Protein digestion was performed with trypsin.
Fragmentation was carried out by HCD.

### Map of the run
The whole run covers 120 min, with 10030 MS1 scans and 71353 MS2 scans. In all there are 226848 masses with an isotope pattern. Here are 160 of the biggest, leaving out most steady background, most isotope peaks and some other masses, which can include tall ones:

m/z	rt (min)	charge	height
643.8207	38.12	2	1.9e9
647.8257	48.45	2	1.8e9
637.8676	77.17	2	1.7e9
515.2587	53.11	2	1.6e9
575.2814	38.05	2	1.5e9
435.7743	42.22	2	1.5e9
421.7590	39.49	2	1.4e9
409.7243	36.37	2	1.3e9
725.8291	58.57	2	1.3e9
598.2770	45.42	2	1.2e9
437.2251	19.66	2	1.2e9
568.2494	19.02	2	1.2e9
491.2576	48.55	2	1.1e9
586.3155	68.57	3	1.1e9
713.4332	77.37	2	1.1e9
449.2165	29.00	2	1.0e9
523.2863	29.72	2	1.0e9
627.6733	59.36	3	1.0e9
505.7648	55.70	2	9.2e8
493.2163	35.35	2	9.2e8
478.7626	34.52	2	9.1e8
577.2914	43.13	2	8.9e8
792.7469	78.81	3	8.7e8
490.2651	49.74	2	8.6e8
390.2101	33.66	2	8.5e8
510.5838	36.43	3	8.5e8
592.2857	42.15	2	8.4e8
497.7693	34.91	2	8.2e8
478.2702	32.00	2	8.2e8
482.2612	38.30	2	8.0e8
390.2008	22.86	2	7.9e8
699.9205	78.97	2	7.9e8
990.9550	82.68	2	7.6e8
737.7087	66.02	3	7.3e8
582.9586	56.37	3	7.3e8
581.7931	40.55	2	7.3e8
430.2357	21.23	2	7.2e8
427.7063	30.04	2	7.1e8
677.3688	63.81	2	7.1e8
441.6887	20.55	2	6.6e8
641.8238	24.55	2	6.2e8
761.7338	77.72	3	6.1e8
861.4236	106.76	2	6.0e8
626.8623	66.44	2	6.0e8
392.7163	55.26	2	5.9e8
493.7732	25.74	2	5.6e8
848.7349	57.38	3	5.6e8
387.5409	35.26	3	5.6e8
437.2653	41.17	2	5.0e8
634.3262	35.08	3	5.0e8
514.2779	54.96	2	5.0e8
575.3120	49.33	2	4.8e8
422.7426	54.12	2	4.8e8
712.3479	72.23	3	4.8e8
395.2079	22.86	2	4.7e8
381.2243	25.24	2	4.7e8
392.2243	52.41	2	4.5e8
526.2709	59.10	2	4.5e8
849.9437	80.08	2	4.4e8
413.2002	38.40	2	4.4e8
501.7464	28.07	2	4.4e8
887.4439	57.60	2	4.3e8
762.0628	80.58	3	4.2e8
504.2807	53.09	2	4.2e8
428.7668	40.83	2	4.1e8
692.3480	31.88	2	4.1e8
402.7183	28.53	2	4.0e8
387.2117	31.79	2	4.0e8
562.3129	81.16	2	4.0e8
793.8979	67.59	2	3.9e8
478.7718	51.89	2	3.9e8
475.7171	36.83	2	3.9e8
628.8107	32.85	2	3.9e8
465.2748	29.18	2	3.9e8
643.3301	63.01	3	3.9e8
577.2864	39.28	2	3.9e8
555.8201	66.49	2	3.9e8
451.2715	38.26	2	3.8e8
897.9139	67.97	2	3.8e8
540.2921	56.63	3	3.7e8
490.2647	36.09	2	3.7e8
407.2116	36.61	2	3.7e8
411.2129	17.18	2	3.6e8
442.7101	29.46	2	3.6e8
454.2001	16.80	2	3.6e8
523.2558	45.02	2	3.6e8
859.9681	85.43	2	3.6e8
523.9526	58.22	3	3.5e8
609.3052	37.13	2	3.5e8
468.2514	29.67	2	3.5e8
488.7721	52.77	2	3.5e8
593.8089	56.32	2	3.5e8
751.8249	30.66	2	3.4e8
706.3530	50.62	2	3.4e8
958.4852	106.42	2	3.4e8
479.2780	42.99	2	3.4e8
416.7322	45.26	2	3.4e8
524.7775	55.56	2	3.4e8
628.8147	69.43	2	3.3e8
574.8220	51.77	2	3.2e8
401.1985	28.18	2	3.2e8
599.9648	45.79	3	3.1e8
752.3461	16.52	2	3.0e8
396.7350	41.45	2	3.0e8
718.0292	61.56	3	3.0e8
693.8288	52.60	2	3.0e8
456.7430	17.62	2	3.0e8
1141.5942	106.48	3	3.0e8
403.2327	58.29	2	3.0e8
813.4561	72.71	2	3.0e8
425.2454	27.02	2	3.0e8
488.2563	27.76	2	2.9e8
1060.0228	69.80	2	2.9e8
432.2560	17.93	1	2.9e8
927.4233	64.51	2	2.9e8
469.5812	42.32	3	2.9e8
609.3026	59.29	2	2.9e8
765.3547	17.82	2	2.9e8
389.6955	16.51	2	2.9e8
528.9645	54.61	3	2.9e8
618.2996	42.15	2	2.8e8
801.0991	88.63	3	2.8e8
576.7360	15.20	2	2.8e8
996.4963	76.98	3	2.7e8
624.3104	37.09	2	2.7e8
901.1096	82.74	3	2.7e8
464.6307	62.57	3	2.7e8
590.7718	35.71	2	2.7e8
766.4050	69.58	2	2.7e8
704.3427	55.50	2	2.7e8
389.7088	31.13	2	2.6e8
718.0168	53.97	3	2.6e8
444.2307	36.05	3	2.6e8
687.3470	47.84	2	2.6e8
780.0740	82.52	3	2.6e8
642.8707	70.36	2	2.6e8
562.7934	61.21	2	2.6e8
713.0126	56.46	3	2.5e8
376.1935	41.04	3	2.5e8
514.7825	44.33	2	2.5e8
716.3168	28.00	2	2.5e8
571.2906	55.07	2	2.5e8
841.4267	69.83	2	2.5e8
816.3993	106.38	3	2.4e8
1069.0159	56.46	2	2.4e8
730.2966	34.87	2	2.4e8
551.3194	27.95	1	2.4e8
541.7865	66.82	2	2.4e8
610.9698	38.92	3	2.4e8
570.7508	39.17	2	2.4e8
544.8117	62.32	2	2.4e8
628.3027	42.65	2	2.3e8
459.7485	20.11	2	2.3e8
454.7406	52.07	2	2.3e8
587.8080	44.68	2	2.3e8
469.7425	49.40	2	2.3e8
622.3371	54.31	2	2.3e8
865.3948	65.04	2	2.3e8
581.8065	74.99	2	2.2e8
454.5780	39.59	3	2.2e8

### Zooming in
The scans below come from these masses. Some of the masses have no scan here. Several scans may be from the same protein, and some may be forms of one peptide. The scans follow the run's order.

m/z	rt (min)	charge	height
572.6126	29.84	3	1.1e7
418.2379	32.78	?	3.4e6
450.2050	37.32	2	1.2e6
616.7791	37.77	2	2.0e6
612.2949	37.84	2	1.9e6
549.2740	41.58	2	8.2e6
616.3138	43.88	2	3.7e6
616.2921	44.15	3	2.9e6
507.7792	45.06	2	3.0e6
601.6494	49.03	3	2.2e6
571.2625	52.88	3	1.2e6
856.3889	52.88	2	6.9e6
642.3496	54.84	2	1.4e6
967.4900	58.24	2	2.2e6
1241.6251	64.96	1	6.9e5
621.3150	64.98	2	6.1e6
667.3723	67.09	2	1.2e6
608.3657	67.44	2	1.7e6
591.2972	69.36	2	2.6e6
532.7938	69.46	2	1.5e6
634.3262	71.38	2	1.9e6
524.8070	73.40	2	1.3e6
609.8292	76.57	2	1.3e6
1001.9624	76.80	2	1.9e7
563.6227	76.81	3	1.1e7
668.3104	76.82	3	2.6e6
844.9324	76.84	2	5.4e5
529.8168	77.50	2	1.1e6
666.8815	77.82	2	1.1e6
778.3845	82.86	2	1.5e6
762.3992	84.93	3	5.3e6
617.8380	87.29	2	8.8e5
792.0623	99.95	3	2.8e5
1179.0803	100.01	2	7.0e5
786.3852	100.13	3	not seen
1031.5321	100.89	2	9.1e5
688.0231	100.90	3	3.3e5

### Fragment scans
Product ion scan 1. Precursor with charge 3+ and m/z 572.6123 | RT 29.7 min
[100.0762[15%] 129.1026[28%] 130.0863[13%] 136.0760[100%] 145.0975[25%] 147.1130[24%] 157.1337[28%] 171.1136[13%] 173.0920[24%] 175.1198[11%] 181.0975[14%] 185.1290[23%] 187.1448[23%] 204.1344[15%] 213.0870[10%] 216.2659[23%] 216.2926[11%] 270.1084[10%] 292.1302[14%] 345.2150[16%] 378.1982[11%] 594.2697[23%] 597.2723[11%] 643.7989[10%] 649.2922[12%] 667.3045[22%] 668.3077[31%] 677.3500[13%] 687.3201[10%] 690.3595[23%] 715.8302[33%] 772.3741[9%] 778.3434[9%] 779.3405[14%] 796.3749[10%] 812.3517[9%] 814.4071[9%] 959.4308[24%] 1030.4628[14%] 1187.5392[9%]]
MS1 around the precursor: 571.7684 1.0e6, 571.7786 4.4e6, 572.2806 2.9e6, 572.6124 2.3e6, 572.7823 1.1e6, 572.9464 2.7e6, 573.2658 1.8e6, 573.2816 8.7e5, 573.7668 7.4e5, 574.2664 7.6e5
Likeliest peptide: unknown

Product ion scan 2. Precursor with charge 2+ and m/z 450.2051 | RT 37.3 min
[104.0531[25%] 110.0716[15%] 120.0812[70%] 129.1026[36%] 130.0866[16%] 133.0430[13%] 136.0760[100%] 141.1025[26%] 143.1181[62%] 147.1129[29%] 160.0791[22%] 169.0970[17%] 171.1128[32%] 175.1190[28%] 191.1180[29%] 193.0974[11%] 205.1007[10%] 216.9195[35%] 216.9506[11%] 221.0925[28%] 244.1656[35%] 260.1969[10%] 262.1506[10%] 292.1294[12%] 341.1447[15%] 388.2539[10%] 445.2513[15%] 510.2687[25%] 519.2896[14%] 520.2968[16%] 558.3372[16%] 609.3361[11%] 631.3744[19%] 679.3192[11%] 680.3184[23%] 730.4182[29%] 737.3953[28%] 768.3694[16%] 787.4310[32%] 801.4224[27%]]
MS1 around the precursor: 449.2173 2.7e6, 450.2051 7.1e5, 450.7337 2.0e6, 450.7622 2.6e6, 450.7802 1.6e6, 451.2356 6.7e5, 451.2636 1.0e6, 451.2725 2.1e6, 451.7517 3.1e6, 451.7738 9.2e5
Likeliest peptide: MTYEMPK
Match confidence: 0.90
Assigned peaks:
136.0760  immonium Y
129.1026  y1-H2O
244.1656  y2
147.1129  y1
104.0531  immonium M
768.3694  y6
130.0866  y1-NH3
205.1007  a2
Looks chimeric with: YGAVTFSR (2+), giving y1 175.1190, b2 221.0925, y2 262.1506, b3 292.1294, y4 510.2687, y5 609.3361, y7 737.3953

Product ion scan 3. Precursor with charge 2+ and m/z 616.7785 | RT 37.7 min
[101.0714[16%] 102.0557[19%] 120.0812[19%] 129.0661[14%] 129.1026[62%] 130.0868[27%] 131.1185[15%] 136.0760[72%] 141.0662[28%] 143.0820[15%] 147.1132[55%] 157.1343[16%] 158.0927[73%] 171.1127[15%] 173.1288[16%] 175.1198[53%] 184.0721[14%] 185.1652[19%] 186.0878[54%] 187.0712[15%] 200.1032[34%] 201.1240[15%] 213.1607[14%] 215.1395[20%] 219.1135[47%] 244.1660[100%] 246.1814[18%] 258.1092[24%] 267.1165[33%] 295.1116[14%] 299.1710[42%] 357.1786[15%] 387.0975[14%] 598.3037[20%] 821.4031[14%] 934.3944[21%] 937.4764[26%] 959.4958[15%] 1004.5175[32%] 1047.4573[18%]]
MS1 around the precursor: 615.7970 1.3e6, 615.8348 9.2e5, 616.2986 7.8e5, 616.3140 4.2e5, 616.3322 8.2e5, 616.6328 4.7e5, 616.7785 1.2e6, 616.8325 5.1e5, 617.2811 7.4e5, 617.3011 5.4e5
Likeliest peptide: NALEDAEMDPK
Match confidence: 0.60
Not ruled out: something unlisted - 0.40
Assigned peaks:
244.1660  y2
158.0927  a2
129.1026  y1-H2O
147.1132  y1
186.0878  b2
299.1710  b3
130.0868  y1-NH3
934.3944  y8
102.0557  immonium E
1047.4573  y9

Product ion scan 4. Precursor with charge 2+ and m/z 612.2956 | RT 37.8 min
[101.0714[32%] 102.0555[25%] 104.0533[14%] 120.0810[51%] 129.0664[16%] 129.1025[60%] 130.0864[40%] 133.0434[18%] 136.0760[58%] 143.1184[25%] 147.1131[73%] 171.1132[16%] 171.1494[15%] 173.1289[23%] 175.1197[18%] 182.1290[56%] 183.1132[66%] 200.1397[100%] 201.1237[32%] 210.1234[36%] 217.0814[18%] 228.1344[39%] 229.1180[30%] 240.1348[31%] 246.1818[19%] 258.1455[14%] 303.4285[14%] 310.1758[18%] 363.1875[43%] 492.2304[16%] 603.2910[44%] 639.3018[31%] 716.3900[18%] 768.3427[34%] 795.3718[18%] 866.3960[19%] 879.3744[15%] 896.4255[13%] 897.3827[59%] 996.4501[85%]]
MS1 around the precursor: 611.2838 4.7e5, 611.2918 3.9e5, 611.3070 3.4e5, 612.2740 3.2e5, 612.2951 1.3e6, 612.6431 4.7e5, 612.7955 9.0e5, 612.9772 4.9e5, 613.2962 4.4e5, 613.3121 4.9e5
Likeliest peptide: QVVEEFESEK
Match confidence: 0.99
Assigned peaks:
200.1397  a2
996.4501  y8
147.1131  y1
129.1025  y1-H2O
897.3827  y7
120.0810  immonium F
603.2910  precursor-H2O++
363.1875  y3
130.0864  y1-NH3
228.1344  b2
210.1234  b2-H2O
768.3427  y6
101.0714  a1
201.1237  int(VE-CO)
639.3018  y5
229.1180  int(VE)
102.0555  immonium E
310.1758  b3-NH3
217.0814  int(ES)
492.2304  y4
879.3744  y7-H2O
258.1455  y2-H2O

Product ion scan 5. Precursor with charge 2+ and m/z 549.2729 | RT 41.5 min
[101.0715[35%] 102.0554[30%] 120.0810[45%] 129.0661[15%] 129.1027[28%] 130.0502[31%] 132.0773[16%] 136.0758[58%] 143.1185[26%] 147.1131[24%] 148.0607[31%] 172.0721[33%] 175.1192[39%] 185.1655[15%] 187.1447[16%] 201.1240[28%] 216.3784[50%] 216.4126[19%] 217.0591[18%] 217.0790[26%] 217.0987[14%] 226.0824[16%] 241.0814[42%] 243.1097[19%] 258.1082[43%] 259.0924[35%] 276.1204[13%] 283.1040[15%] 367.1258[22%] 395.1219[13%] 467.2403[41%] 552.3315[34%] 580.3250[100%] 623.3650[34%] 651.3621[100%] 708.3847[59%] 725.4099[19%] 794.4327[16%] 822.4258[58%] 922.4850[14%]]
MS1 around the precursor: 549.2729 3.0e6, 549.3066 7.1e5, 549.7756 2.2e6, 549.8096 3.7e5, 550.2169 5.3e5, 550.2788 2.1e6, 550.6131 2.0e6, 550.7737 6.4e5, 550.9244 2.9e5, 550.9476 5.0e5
Likeliest peptide: RFYLAGNQE
Match confidence: 0.99
Assigned peaks:
580.3250  b4
651.3621  b5
708.3847  b6
136.0758  immonium Y
822.4258  b7
120.0810  immonium F
258.1082  y2-H2O
467.2403  b3
101.0715  immonium Q
259.0924  y2-NH3
552.3315  a4
623.3650  a5
172.0721  int(GN)
148.0607  y1
130.0502  y1-H2O
102.0554  immonium E
243.1097  int(NQ)
794.4327  a7
129.0661  int(AG)
276.1204  y2

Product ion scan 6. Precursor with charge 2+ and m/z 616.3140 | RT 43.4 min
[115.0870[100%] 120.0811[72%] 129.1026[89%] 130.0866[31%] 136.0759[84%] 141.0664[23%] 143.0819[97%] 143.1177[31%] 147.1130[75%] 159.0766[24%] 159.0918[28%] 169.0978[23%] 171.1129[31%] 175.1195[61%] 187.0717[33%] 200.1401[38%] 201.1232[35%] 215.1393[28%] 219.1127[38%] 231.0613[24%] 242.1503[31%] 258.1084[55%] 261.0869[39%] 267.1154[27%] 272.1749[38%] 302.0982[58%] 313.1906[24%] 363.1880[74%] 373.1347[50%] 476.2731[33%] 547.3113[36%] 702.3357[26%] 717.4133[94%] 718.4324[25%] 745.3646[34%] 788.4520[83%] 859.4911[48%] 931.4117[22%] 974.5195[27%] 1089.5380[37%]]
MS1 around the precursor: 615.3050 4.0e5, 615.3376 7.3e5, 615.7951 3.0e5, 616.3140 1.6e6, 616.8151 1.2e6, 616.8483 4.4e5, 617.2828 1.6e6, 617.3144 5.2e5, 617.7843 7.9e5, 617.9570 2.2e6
Likeliest peptide: DAADAVVSNIEK
Match confidence: 0.90
Assigned peaks:
129.1026  y1-H2O
788.4520  y7
147.1130  y1
258.1084  b3
373.1347  b4
859.4911  y8
187.0717  b2
130.0866  y1-NH3
974.5195  y9
159.0766  a2

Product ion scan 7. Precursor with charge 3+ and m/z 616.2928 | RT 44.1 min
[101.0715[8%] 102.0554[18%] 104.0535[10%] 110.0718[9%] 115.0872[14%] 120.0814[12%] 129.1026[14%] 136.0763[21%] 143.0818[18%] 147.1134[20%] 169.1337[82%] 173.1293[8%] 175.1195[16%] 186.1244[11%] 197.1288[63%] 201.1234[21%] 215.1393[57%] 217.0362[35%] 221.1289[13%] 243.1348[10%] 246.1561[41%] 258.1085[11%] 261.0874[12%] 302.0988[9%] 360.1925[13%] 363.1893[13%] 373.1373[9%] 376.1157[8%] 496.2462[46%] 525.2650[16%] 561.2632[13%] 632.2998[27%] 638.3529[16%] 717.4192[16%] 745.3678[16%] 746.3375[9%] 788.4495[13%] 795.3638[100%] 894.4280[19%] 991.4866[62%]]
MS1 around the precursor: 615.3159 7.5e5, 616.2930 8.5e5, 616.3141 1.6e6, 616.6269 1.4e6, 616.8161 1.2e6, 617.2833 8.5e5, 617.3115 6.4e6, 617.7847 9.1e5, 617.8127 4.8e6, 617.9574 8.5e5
Likeliest peptide: HQQQEEEGGSVLSGFSK
Match confidence: 0.60
Not ruled out: something unlisted - 0.40
Assigned peaks:
147.1134  y1
102.0554  immonium E
638.3529  y6
525.2650  y5
129.1026  y1-H2O
120.0814  immonium F
110.0718  immonium H
101.0715  immonium Q

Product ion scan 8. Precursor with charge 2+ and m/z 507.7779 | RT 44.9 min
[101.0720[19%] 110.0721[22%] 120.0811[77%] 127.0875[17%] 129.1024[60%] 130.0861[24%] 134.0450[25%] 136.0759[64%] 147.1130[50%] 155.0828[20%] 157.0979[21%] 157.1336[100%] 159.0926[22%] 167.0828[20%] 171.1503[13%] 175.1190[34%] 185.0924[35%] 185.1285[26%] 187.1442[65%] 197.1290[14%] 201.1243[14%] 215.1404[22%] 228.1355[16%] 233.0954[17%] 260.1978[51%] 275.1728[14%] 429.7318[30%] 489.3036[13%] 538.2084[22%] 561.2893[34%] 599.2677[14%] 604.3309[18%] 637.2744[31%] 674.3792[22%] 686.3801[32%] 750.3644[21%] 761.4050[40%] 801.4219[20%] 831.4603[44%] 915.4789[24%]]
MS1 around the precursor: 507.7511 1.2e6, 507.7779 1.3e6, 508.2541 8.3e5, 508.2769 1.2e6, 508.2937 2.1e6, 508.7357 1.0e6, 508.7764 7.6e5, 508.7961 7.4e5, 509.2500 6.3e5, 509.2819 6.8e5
Likeliest peptide: VGPSIADDIK
Match confidence: 0.99
Assigned peaks:
129.1024  a2
260.1978  y2
147.1130  y1
761.4050  y7
561.2893  y5
429.7318  y8++
130.0861  y1-NH3
915.4789  y9
674.3792  y6
157.0979  b2
599.2677  int(PSIADD)

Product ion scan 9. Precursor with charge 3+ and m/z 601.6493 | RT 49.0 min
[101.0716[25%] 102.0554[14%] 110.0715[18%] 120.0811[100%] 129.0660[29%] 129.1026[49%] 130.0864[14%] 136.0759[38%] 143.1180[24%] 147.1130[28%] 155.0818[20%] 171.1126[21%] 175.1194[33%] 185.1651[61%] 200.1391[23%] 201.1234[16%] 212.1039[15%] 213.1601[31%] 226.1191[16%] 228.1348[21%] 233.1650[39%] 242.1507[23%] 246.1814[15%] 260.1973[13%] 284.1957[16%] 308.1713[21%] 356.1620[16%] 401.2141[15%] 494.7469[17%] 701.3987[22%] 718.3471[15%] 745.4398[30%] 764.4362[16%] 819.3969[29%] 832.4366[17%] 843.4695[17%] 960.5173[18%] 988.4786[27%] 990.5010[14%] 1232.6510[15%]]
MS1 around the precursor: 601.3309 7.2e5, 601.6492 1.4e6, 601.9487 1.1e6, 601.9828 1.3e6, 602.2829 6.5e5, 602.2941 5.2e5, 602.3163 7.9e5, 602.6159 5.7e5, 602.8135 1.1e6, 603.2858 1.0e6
Likeliest peptide: AGAENKPEELANYAVVK
Match confidence: 0.90
Assigned peaks:
129.1026  y1-H2O
136.0759  immonium Y
129.0660  b2
147.1130  y1
101.0716  a2
764.4362  y7
1232.6510  y11
246.1814  y2
102.0554  immonium E
130.0864  y1-NH3

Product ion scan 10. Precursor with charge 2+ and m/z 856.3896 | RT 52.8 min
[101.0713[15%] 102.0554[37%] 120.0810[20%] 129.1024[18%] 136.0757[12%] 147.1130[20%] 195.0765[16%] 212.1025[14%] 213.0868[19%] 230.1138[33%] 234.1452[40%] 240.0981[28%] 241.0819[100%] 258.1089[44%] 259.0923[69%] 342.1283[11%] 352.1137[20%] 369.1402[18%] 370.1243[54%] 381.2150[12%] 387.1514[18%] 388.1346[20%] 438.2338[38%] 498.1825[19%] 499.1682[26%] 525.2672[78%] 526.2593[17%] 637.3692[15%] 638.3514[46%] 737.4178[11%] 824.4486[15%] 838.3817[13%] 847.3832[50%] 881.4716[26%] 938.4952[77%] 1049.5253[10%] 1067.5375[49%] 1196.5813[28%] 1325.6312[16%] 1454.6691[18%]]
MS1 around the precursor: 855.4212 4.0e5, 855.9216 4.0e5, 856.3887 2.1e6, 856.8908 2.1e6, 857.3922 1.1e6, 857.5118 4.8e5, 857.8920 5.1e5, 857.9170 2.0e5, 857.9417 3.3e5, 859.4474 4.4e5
Likeliest peptide: QEEEEEGGSVLSGFSK
Match confidence: 0.99
Assigned peaks:
241.0819  b2-NH3
525.2672  y5
938.4952  y10
259.0923  int(EE)
370.1243  b3-NH3
847.3832  precursor-H2O++
1067.5375  y11
638.3514  y6
258.1089  b2
234.1452  y2
438.2338  y4
102.0554  immonium E
230.1138  a2
240.0981  b2-H2O
1196.5813  y12
499.1682  b4-NH3
881.4716  y9
388.1346  int(EEE)
147.1130  y1
120.0810  immonium F
498.1825  b4-H2O
387.1514  b3
369.1402  b3-H2O
129.1024  y1-H2O
1454.6691  y14
1325.6312  y13
101.0713  a1
824.4486  y8
381.2150  y3
737.4178  y7
1049.5253  y11-H2O

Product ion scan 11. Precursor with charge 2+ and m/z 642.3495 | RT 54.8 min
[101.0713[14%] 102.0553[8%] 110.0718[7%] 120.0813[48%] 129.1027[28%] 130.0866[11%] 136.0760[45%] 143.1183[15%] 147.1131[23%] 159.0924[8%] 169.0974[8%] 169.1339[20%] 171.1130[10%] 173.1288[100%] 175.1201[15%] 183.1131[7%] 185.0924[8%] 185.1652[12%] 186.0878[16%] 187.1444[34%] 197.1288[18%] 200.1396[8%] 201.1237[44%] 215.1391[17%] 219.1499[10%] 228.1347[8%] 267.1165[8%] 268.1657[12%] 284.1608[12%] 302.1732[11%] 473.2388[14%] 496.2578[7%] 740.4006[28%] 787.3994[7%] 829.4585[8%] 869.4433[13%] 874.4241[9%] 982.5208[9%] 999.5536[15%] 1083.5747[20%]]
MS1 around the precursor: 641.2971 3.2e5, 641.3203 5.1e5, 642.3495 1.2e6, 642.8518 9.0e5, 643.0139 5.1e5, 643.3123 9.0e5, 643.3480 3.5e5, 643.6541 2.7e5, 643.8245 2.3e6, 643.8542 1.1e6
Likeliest peptide: TVTIEPAVYYK
Match confidence: 0.99
Assigned peaks:
173.1288  a2
136.0760  immonium Y
201.1237  b2
187.1444  int(TI-CO)
740.4006  y6
129.1027  y1-H2O
147.1131  y1
1083.5747  y9
197.1288  int(TI-H2O)
215.1391  int(TI)
143.1183  int(AV-CO)
473.2388  y3
869.4433  y7
268.1657  int(PAV)
284.1608  b3-H2O
130.0866  y1-NH3
302.1732  b3
171.1130  int(AV)
982.5208  y8
169.0974  int(PA)
102.0553  immonium E
183.1131  b2-H2O

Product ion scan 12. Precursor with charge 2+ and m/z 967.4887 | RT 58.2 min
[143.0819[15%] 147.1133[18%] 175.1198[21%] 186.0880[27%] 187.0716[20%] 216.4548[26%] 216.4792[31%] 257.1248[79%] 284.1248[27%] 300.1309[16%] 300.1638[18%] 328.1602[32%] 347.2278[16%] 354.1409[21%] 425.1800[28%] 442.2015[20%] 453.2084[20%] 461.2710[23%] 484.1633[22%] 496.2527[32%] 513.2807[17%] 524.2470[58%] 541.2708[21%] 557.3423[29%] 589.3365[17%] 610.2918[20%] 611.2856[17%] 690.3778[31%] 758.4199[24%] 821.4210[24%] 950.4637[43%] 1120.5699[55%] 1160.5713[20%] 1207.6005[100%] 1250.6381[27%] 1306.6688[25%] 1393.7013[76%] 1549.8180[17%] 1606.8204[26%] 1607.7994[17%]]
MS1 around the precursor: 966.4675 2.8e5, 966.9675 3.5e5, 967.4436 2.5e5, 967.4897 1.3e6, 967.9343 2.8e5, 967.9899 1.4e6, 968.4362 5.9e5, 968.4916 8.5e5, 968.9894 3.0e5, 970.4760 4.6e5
Likeliest peptide: AANAGGVSVSGLEMTQNSIK
Match confidence: 0.99
Assigned peaks:
1207.6005  y11
257.1248  b3
1393.7013  y13
524.2470  b7-NH3
1120.5699  y10
950.4637  y8
328.1602  b4
690.3778  y6
425.1800  b6-NH3
186.0880  int(AN)
1606.8204  y16
1306.6688  y12
821.4210  y7
461.2710  y4
541.2708  b7
610.2918  b8-H2O
442.2015  b6
147.1133  y1
513.2807  a7
589.3365  y5
611.2856  b8-NH3
300.1309  int(NAGG)
347.2278  y3
143.0819  b2

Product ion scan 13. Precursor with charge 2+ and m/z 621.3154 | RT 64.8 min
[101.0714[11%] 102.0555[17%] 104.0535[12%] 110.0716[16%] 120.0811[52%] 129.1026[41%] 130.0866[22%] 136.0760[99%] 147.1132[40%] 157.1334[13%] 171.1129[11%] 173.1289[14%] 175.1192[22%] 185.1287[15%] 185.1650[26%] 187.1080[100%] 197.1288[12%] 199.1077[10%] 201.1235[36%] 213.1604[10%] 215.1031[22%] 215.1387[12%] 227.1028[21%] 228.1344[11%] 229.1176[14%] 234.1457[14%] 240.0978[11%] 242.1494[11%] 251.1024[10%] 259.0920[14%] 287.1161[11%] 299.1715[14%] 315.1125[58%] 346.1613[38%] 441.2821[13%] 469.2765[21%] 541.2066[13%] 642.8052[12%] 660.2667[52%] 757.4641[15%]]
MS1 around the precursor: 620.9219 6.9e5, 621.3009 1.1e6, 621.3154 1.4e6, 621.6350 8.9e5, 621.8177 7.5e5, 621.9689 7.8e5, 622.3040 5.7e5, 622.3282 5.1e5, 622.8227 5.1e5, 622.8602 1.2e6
Likeliest peptide: GALGVAIPGC[Carbamidomethyl]PET
Match confidence: 0.85
Not ruled out: something unlisted - 0.15
Assigned peaks:
660.2667  y6
346.1613  y3
469.2765  b6
102.0555  y1-H2O
299.1715  b4
441.2821  a6
101.0714  a2
242.1494  b3

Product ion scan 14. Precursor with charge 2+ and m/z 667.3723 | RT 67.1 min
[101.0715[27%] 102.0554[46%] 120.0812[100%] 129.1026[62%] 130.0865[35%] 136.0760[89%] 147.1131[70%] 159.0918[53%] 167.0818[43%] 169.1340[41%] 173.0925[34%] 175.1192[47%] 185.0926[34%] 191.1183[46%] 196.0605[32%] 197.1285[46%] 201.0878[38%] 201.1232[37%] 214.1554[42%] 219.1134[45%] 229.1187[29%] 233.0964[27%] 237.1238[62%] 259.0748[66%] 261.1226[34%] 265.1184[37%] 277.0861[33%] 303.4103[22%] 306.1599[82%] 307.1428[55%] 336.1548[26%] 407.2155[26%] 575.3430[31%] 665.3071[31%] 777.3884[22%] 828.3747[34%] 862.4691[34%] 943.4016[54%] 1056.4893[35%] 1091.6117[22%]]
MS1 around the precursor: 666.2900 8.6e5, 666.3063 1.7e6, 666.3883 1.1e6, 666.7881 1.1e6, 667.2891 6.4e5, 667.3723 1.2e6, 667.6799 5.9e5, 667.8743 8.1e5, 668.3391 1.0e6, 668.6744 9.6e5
Likeliest peptide: AFAEQLVN[Deamidated]LTVK
Match confidence: 0.50
Not ruled out: something unlisted - 0.50
Assigned peaks:
120.0812  immonium F
147.1131  y1
129.1026  y1-H2O
191.1183  a2
102.0554  immonium E
219.1134  b2
130.0865  y1-NH3
575.3430  y5
101.0715  immonium Q

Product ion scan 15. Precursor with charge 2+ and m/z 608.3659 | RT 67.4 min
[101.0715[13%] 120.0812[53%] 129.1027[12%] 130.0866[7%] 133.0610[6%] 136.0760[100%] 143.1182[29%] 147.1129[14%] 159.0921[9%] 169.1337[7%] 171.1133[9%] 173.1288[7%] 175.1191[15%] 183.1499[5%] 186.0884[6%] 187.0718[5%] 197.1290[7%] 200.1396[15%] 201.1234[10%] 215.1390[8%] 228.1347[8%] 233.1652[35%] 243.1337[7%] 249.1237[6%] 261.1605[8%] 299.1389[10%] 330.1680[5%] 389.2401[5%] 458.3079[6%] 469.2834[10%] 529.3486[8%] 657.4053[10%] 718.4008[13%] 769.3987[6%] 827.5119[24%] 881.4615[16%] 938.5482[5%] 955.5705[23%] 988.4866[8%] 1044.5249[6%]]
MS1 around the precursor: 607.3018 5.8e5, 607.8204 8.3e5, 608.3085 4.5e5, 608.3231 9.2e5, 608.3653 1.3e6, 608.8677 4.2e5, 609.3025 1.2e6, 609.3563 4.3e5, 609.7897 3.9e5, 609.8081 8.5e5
Likeliest peptide: FIQGLQAALVR
Match confidence: 0.99
Assigned peaks:
120.0812  immonium F
233.1652  a2
827.5119  y8
955.5705  y9
175.1191  y1
101.0715  immonium Q
657.4053  y6
529.3486  y5
261.1605  b2
458.3079  y4
938.5482  y9-NH3

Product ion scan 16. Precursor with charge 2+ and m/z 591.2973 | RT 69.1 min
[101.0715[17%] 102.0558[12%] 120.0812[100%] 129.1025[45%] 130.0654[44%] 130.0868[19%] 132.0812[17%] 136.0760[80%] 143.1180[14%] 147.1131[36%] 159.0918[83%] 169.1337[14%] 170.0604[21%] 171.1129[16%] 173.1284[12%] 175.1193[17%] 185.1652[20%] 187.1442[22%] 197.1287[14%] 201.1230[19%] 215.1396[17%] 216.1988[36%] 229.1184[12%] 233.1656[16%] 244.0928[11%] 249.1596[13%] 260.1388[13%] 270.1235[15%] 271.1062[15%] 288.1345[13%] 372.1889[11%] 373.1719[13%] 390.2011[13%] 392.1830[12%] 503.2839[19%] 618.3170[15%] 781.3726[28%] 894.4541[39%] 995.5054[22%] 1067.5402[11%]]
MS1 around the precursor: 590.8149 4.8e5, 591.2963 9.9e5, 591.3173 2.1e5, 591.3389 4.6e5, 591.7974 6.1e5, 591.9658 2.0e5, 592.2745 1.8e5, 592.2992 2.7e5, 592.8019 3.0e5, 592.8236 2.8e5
Likeliest peptide: WTLYDLQDK
Match confidence: 0.99
Assigned peaks:
159.0918  immonium W
136.0760  immonium Y
129.1025  y1-H2O
894.4541  y7
147.1131  y1
781.3726  y6
187.1442  int(TL-CO)
995.5054  y8
201.1230  int(DL-CO)
503.2839  y4
130.0868  y1-NH3
215.1396  int(TL)
101.0715  immonium Q
270.1235  b2-H2O
618.3170  y5
197.1287  int(TL-H2O)
373.1719  y3-NH3
260.1388  a2
288.1345  b2
390.2011  y3
392.1830  int(LYD)
229.1184  int(DL)
372.1889  y3-H2O
244.0928  int(QD)

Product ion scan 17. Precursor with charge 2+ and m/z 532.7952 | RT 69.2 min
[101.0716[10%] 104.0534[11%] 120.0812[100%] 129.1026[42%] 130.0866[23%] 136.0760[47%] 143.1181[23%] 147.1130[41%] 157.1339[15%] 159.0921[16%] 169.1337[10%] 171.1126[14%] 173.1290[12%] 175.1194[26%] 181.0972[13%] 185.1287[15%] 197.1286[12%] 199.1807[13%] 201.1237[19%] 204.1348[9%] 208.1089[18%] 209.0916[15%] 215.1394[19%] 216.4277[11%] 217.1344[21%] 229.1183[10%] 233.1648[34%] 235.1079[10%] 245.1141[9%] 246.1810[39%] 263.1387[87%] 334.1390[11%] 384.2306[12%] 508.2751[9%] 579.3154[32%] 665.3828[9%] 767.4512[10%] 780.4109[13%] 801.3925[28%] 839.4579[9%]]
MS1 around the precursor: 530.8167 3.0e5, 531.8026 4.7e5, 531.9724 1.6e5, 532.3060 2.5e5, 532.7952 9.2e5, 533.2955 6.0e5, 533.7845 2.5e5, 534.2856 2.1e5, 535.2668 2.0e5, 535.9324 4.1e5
Likeliest peptide: QPFIAFDVK
Match confidence: 0.99
Assigned peaks:
120.0812  immonium F
129.1026  y1-H2O
147.1130  y1
246.1810  y2
579.3154  y5
801.3925  b7-H2O
130.0866  y1-NH3
208.1089  b2-H2O
209.0916  b2-NH3
334.1390  int(AFD)
101.0716  a1
839.4579  y7
508.2751  y4

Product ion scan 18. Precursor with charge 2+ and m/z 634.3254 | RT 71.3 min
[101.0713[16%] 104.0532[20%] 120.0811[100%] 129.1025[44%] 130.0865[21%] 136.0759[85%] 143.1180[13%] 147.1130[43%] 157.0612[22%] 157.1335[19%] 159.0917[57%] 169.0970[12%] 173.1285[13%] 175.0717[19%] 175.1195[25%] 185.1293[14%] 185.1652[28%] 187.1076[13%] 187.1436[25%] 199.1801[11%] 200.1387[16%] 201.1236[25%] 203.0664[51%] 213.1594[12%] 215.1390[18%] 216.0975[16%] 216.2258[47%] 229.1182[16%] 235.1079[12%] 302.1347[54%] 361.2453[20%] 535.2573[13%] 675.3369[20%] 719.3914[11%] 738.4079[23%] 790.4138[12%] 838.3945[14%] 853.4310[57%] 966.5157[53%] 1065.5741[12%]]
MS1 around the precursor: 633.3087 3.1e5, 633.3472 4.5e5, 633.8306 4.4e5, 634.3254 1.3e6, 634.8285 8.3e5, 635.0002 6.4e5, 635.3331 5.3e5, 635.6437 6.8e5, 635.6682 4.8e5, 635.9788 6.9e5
Likeliest peptide: unassigned

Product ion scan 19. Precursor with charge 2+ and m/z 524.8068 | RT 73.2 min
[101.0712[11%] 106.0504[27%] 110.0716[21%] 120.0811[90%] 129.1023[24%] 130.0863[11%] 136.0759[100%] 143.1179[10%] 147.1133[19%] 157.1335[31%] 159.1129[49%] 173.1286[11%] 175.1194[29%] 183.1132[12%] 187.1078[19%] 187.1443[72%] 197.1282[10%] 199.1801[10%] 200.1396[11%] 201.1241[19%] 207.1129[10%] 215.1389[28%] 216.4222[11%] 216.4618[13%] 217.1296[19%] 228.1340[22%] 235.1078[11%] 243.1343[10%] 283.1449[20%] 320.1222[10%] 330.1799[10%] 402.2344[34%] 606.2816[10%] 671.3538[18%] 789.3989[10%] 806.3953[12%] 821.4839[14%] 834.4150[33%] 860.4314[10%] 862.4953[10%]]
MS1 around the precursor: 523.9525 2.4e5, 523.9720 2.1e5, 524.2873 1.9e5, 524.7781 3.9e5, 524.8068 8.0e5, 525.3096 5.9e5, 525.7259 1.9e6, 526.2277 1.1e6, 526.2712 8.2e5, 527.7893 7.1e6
Likeliest peptide: INFIELATK
Match confidence: 0.90
Assigned peaks:
120.0811  immonium F
402.2344  y7-H2O++
129.1023  y1-H2O
228.1340  b2
147.1133  y1
821.4839  y7
130.0863  y1-NH3
200.1396  a2

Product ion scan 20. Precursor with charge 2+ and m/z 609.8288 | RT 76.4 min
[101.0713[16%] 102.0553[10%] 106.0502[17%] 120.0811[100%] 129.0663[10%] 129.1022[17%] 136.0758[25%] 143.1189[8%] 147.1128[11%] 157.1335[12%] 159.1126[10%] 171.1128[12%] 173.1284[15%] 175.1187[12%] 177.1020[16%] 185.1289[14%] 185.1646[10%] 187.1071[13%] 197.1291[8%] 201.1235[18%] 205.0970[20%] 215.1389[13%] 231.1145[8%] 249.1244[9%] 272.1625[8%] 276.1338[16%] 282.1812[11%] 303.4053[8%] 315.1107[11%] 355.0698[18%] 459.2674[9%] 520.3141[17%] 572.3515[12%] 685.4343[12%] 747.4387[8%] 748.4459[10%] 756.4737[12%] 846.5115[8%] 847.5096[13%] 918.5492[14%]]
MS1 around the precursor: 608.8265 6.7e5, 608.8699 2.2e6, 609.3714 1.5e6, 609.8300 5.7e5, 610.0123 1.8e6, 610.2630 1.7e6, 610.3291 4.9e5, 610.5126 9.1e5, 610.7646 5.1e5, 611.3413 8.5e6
Likeliest peptide: EGFEALIANVR
Match confidence: 0.99
Assigned peaks:
120.0811  immonium F
685.4343  y6
175.1187  y1
572.3515  y5
756.4737  y7
102.0553  a1
459.2674  y4

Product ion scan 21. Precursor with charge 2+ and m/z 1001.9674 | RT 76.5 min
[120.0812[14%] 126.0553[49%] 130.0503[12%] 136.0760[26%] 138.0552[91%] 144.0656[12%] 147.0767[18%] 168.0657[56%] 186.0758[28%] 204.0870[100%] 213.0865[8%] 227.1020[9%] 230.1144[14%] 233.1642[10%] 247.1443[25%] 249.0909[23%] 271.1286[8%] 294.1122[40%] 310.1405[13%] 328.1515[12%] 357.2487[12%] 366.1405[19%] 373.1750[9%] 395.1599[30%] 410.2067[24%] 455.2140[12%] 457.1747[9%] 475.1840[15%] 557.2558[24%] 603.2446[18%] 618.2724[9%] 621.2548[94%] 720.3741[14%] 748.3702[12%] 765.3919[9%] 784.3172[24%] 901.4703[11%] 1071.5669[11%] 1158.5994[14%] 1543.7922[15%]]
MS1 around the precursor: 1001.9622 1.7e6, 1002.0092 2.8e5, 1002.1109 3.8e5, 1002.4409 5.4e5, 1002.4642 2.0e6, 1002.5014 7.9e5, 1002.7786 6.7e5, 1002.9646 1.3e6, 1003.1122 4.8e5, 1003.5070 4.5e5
Likeliest peptide: VFYLAGNPDIEYPETM[Oxidation]Q
Match confidence: 0.90
Assigned peaks:
621.2548  y5
294.1122  y2
395.1599  y3
136.0760  immonium Y
247.1443  b2
410.2067  b3
784.3172  y6
557.2558  y5-CH4SO
147.0767  y1
603.2446  y5-H2O
475.1840  int(PETM[Oxidation])
230.1144  y2-CH4SO
120.0812  immonium F
310.1405  int(PET-H2O)
748.3702  b7-NH3
455.2140  int(PDIE)
130.0503  y1-NH3
328.1515  int(PET)
765.3919  b7

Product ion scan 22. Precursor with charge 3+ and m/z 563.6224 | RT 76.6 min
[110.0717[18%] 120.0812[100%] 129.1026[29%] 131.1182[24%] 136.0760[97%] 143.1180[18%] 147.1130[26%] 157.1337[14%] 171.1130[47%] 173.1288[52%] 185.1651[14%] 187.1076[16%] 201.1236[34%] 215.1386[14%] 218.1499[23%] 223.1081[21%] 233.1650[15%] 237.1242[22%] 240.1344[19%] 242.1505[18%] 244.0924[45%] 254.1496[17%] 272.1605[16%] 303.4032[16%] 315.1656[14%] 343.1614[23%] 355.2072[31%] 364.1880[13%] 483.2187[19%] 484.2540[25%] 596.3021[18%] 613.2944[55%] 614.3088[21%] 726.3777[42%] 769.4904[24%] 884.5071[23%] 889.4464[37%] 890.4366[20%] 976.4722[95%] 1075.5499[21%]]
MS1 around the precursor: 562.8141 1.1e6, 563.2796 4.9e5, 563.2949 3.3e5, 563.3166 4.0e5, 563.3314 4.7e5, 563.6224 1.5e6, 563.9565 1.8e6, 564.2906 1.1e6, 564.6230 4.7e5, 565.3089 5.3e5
Likeliest peptide: IGTVGDAVSYIEEHAK
Match confidence: 0.99
Assigned peaks:
136.0760  immonium Y
976.4722  y8
613.2944  y5
171.1130  b2
244.0924  int(GDA)
726.3777  y6
889.4464  y7
201.1236  y2-NH3
355.2072  y3
129.1026  y1-H2O
147.1130  y1
484.2540  y4
218.1499  y2
343.1614  int(VGDA)
614.3088  b7
1075.5499  y9
596.3021  b7-H2O
143.1180  a2
110.0717  immonium H
254.1496  b3-H2O
272.1605  b3
187.1076  int(VS)
315.1656  int(GTVG)
364.1880  int(SYI)

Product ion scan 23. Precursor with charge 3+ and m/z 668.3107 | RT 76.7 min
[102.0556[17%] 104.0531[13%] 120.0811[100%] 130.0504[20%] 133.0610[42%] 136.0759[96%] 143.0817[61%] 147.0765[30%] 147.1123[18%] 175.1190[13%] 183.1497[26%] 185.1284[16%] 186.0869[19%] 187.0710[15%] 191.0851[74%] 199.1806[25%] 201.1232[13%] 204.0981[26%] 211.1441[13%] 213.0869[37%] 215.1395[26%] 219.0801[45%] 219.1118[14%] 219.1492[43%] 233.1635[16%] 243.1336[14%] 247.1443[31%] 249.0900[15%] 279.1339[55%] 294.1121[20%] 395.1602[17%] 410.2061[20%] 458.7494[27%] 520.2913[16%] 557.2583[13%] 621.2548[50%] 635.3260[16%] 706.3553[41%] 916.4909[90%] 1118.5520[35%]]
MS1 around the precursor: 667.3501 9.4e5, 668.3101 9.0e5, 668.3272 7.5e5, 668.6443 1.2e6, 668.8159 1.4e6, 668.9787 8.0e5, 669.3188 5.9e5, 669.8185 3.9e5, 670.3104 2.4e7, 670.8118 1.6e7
Same neutral mass as scan 21, at another charge and at about the same time. Recurring here: scan 21's b2, b3, y1, y2, y3 and y5.
Likeliest peptide: VFYLAGNPDIEYPETM[Oxidation]Q
Match confidence: 0.90
Assigned peaks:
120.0811  immonium F
136.0759  immonium Y
621.2548  y5
219.1492  a2
247.1443  b2
147.0765  y1
294.1121  y2
130.0504  y1-NH3
410.2061  b3
102.0556  immonium E
395.1602  y3
557.2583  y5-CH4SO
104.0531  immonium M

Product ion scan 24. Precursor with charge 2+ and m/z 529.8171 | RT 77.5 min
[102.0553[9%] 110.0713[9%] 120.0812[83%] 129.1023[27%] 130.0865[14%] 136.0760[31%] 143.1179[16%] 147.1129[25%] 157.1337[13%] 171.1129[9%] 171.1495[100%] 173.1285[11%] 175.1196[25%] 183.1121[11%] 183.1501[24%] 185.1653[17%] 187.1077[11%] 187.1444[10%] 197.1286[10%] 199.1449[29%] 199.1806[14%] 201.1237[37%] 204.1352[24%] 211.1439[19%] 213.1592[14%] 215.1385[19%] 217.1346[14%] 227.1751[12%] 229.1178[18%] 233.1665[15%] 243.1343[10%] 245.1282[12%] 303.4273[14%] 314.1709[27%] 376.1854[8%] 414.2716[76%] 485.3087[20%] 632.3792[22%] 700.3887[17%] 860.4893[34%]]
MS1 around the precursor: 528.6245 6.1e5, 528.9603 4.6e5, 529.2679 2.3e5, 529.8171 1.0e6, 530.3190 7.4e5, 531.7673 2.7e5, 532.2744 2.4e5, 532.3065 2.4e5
Likeliest peptide: VVDLFAPIGK
Match confidence: 0.99
Assigned peaks:
171.1495  a2
120.0812  immonium F
414.2716  y4
201.1237  int(DL-CO)
860.4893  y8
199.1449  b2
314.1709  b3
129.1023  y1-H2O
147.1129  y1
183.1501  int(PI-CO)
204.1352  y2
632.3792  y6
485.3087  y5
211.1439  int(PI)
229.1178  int(DL)
143.1179  int(IG-CO)
130.0865  y1-NH3
187.1077  y2-NH3
171.1129  int(IG)
376.1854  int(DLF)

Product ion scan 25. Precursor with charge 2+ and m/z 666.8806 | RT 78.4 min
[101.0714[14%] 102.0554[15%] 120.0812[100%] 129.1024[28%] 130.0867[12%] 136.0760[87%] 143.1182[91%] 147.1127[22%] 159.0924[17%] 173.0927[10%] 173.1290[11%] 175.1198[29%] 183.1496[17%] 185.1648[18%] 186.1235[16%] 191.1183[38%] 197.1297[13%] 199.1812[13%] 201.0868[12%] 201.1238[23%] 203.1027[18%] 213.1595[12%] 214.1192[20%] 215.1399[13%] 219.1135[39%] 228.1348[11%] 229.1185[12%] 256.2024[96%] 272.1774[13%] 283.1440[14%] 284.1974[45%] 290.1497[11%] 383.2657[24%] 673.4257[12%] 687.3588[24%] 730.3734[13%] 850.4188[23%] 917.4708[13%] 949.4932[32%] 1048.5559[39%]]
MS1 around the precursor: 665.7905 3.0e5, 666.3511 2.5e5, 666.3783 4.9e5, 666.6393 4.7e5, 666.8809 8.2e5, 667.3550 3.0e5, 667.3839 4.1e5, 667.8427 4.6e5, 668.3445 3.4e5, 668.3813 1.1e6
Likeliest peptide: AFAEQLVNLTVK
Match confidence: 0.90
Assigned peaks:
120.0812  immonium F
219.1135  b2
191.1183  a2
129.1024  y1-H2O
147.1127  y1
102.0554  immonium E
101.0714  immonium Q
673.4257  y6
130.0867  y1-NH3
290.1497  b3

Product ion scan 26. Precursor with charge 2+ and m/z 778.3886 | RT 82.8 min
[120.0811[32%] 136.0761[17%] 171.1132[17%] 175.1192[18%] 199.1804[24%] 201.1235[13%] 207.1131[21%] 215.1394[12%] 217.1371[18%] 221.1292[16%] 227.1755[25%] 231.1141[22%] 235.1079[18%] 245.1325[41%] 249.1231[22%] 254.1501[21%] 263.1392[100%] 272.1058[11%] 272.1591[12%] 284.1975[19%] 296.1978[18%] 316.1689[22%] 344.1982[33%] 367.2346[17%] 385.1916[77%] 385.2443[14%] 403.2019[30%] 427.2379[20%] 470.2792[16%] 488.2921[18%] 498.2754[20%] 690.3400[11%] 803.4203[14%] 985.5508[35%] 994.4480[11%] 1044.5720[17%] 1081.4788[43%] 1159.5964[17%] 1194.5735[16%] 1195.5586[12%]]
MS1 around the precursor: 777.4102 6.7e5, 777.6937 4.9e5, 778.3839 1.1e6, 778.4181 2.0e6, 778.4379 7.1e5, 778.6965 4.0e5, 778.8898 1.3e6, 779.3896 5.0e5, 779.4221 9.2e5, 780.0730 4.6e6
Likeliest peptide: FTIISDEVDDFVR
Match confidence: 0.90
Assigned peaks:
1081.4788  y9
344.1982  b3-H2O
120.0811  immonium F
231.1141  b2-H2O
249.1231  b2
175.1192  y1
1194.5735  y10
221.1292  a2
994.4480  y8

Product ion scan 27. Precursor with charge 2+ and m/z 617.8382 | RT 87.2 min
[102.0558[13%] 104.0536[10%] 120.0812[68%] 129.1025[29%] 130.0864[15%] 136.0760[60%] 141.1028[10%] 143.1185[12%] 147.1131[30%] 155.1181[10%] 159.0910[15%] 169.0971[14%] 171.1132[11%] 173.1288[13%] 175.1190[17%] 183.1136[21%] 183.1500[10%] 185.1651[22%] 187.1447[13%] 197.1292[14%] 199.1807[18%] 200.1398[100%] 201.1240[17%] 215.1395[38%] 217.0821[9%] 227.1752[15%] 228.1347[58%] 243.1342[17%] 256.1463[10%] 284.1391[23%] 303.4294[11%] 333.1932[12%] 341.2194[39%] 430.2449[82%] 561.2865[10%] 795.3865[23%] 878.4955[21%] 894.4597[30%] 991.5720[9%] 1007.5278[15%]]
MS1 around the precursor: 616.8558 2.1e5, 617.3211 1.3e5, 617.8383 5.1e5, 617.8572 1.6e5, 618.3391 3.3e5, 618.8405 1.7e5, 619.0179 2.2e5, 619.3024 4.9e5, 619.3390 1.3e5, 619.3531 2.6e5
Likeliest peptide: NLLVAYMPWK
Match confidence: 0.99
Assigned peaks:
200.1398  a2
430.2449  y3
136.0760  immonium Y
228.1347  b2
341.2194  b3
894.4597  y7
147.1131  y1
129.1025  y1-H2O
284.1391  int(PW)
795.3865  y6
199.1807  int(LL-CO)
227.1752  int(LL)
130.0864  y1-NH3
159.0910  immonium W
333.1932  y2
143.1185  int(VA-CO)
171.1132  int(VA)
256.1463  int(PW-CO)
104.0536  immonium M
561.2865  y4

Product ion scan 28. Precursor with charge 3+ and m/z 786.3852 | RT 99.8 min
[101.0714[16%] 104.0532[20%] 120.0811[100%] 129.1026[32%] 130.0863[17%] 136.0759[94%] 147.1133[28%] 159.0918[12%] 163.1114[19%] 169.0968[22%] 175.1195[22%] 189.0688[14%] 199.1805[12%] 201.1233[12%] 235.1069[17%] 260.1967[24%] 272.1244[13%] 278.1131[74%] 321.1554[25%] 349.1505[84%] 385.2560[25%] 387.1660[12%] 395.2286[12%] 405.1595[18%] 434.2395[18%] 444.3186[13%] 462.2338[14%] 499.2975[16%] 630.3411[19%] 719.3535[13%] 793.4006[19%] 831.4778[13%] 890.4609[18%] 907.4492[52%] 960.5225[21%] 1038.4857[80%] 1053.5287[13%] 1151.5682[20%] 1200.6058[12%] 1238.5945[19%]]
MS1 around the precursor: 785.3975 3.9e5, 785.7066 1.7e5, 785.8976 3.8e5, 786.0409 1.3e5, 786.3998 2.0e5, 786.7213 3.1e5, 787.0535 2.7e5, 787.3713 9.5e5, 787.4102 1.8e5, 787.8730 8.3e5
Likeliest peptide: GGYAIPAFNFNNMEQMQAIIK
Match confidence: 0.90
Assigned peaks:
120.0811  immonium F
136.0759  immonium Y
349.1505  b4
278.1131  b3
129.1026  y1-H2O
147.1133  y1
321.1554  a4
260.1967  y2
169.0968  int(PA)
960.5225  y8
104.0532  immonium M
434.2395  a5
130.0863  y1-NH3
235.1069  int(YA)
101.0714  immonium Q
462.2338  b5
831.4778  y7
444.3186  y4

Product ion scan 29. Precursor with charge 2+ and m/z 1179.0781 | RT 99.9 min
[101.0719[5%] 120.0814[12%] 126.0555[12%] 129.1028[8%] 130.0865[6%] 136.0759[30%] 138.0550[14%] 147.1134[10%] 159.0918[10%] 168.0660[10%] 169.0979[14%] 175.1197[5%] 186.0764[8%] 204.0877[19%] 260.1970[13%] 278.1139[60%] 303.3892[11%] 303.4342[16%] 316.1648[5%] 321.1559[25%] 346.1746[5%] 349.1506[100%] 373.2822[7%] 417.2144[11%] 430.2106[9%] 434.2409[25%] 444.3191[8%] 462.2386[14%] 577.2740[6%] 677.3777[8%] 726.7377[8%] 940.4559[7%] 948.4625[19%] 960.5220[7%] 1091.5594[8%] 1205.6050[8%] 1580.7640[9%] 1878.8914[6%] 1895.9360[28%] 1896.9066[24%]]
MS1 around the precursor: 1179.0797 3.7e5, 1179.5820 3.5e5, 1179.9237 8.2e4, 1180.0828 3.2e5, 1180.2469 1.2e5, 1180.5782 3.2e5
Same neutral mass as scan 28, in a different charge state and at about the same time. Recurring here: that scan's b3, b4, b5, y1, y2, y4 and y8.
Likeliest peptide: GGYAIPAFNFNNMEQMQAIIK
Match confidence: 0.99
Assigned peaks:
349.1506  b4
278.1139  b3
136.0759  immonium Y
1895.9360  y16
321.1559  a4
434.2409  a5
948.4625  y16++
462.2386  b5
169.0979  int(PA)
260.1970  y2
120.0814  immonium F
147.1134  y1
1580.7640  y13
430.2106  int(PAFN)
129.1028  y1-H2O
1091.5594  y9
444.3191  y4
1205.6050  y10
373.2822  y3
960.5220  y8
1878.8914  y16-NH3
577.2740  int(PAFNF)
130.0865  y1-NH3
101.0719  immonium Q
316.1648  int(PAF)

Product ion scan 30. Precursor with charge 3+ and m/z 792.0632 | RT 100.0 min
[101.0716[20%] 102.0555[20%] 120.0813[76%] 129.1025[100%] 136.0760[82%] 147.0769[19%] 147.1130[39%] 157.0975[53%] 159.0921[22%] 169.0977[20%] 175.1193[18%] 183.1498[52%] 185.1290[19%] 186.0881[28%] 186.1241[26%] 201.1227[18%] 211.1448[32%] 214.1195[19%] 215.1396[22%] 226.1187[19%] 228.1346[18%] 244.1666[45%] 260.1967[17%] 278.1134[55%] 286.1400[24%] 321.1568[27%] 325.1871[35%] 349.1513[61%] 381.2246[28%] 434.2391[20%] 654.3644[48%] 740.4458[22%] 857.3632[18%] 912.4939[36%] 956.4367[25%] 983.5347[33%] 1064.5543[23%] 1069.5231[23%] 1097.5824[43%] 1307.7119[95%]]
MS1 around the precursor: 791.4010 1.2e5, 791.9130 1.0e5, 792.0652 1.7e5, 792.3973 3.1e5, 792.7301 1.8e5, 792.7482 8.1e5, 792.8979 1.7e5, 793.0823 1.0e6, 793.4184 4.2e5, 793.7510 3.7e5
Likeliest peptide: GGYAIPAFNFNNMEQM[Oxidation]QAIIK via the M+1 peak
Match confidence: 0.30
Not ruled out: GGYAIPAFNFNNM[Oxidation]EQMQAIIK via the M+1 peak - 0.15; something unlisted - 0.55
Assigned peaks (first sequence):
129.1025  y1-H2O
136.0760  immonium Y
120.0813  immonium F
349.1513  b4
278.1134  b3
147.1130  y1
321.1568  a4
102.0555  immonium E
101.0716  immonium Q
260.1967  y2

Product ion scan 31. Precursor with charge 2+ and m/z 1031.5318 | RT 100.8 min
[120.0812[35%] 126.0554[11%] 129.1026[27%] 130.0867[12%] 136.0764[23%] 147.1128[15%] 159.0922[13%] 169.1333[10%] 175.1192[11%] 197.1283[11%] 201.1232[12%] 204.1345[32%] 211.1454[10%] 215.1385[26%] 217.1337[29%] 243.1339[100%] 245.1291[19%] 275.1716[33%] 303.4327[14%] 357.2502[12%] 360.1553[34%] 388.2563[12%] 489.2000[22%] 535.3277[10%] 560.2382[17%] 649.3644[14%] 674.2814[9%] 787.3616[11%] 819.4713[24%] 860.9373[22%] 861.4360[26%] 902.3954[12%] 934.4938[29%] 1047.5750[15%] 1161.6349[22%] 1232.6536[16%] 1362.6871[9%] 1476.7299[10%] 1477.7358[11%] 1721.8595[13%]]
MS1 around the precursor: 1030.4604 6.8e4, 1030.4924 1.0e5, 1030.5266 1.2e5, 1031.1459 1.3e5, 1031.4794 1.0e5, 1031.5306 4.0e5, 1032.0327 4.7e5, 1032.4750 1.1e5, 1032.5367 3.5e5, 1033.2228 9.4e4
Likeliest peptide: LEVPFDEANLDGLNFLAGK
Match confidence: 0.99
Assigned peaks:
243.1339  b2
120.0812  immonium F
360.1553  int(PFD)
275.1716  y3
204.1345  y2
217.1337  int(PF-CO)
934.4938  y9
129.1026  y1-H2O
861.4360  y16++ isotope
215.1385  a2
819.4713  y8
489.2000  int(PFDE)
860.9373  y16++
1161.6349  y11
245.1291  int(PF)
560.2382  int(PFDEA)
1232.6536  y12
1047.5750  y10
147.1128  y1
649.3644  y6
388.2563  y4
130.0867  y1-NH3
1477.7358  y14 isotope
197.1283  int(VP)
535.3277  y5
169.1333  int(VP-CO)
1476.7299  y14
674.2814  int(PFDEAN)

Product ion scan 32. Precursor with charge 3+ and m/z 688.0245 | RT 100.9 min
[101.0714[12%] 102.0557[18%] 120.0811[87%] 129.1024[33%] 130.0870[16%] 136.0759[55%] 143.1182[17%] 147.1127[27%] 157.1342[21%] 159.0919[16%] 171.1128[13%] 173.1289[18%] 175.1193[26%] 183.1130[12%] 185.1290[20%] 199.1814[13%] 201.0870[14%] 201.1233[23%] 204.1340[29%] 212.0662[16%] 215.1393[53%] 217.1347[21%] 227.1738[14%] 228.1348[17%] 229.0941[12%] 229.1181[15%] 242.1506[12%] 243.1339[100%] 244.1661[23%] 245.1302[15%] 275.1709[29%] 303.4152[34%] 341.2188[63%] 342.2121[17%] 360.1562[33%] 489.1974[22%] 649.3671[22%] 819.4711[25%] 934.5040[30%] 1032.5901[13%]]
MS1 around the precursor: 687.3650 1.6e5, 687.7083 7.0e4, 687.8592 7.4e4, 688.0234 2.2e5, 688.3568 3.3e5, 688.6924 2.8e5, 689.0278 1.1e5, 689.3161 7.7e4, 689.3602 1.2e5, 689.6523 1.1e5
Same neutral mass as scan 31, at another charge and at about the same time. Recurring here: that scan's b2, y1, y2, y3, y6, y8 and y9.
Likeliest peptide: LEVPFDEANLDGLNFLAGK
Match confidence: 0.90
Assigned peaks:
243.1339  b2
120.0811  immonium F
215.1393  a2
360.1562  int(PFD)
129.1024  y1-H2O
934.5040  y9
204.1340  y2
275.1709  y3
147.1127  y1
819.4711  y8
489.1974  int(PFDE)
649.3671  y6
102.0557  immonium E
130.0870  y1-NH3
242.1506  int(LAG)

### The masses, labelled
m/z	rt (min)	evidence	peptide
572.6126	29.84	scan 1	unassigned
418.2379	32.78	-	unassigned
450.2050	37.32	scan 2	MTYEMPK
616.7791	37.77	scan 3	NALEDAEMDPK (uncertain)
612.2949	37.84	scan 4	QVVEEFESEK
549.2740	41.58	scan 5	RFYLAGNQE
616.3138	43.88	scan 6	DAADAVVSNIEK
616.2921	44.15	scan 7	HQQQEEEGGSVLSGFSK (uncertain)
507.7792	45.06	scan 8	VGPSIADDIK
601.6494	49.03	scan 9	AGAENKPEELANYAVVK
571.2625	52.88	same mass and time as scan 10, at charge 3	QEEEEEGGSVLSGFSK
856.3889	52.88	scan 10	QEEEEEGGSVLSGFSK
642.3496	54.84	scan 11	TVTIEPAVYYK
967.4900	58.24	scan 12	AANAGGVSVSGLEMTQNSIK
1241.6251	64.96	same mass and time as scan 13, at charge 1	GALGVAIPGC[Carbamidomethyl]PET
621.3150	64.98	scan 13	GALGVAIPGC[Carbamidomethyl]PET
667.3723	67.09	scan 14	AFAEQLVN[Deamidated]LTVK (only a guess)
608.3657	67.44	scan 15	FIQGLQAALVR
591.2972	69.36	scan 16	WTLYDLQDK
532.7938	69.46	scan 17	QPFIAFDVK
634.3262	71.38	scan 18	unassigned
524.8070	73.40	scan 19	INFIELATK
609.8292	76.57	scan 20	EGFEALIANVR
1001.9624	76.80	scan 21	VFYLAGNPDIEYPETM[Oxidation]Q
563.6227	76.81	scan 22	IGTVGDAVSYIEEHAK
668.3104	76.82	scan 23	VFYLAGNPDIEYPETM[Oxidation]Q
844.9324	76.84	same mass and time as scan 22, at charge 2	IGTVGDAVSYIEEHAK
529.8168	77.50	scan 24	VVDLFAPIGK
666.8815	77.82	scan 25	AFAEQLVNLTVK
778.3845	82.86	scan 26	FTIISDEVDDFVR
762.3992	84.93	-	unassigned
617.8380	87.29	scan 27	NLLVAYMPWK
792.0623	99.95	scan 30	GGYAIPAFNFNNMEQM[Oxidation]QAIIK via the M+1 peak (only a guess)
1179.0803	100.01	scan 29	GGYAIPAFNFNNMEQMQAIIK
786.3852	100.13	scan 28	GGYAIPAFNFNNMEQMQAIIK
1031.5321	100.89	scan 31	LEVPFDEANLDGLNFLAGK
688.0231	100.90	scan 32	LEVPFDEANLDGLNFLAGK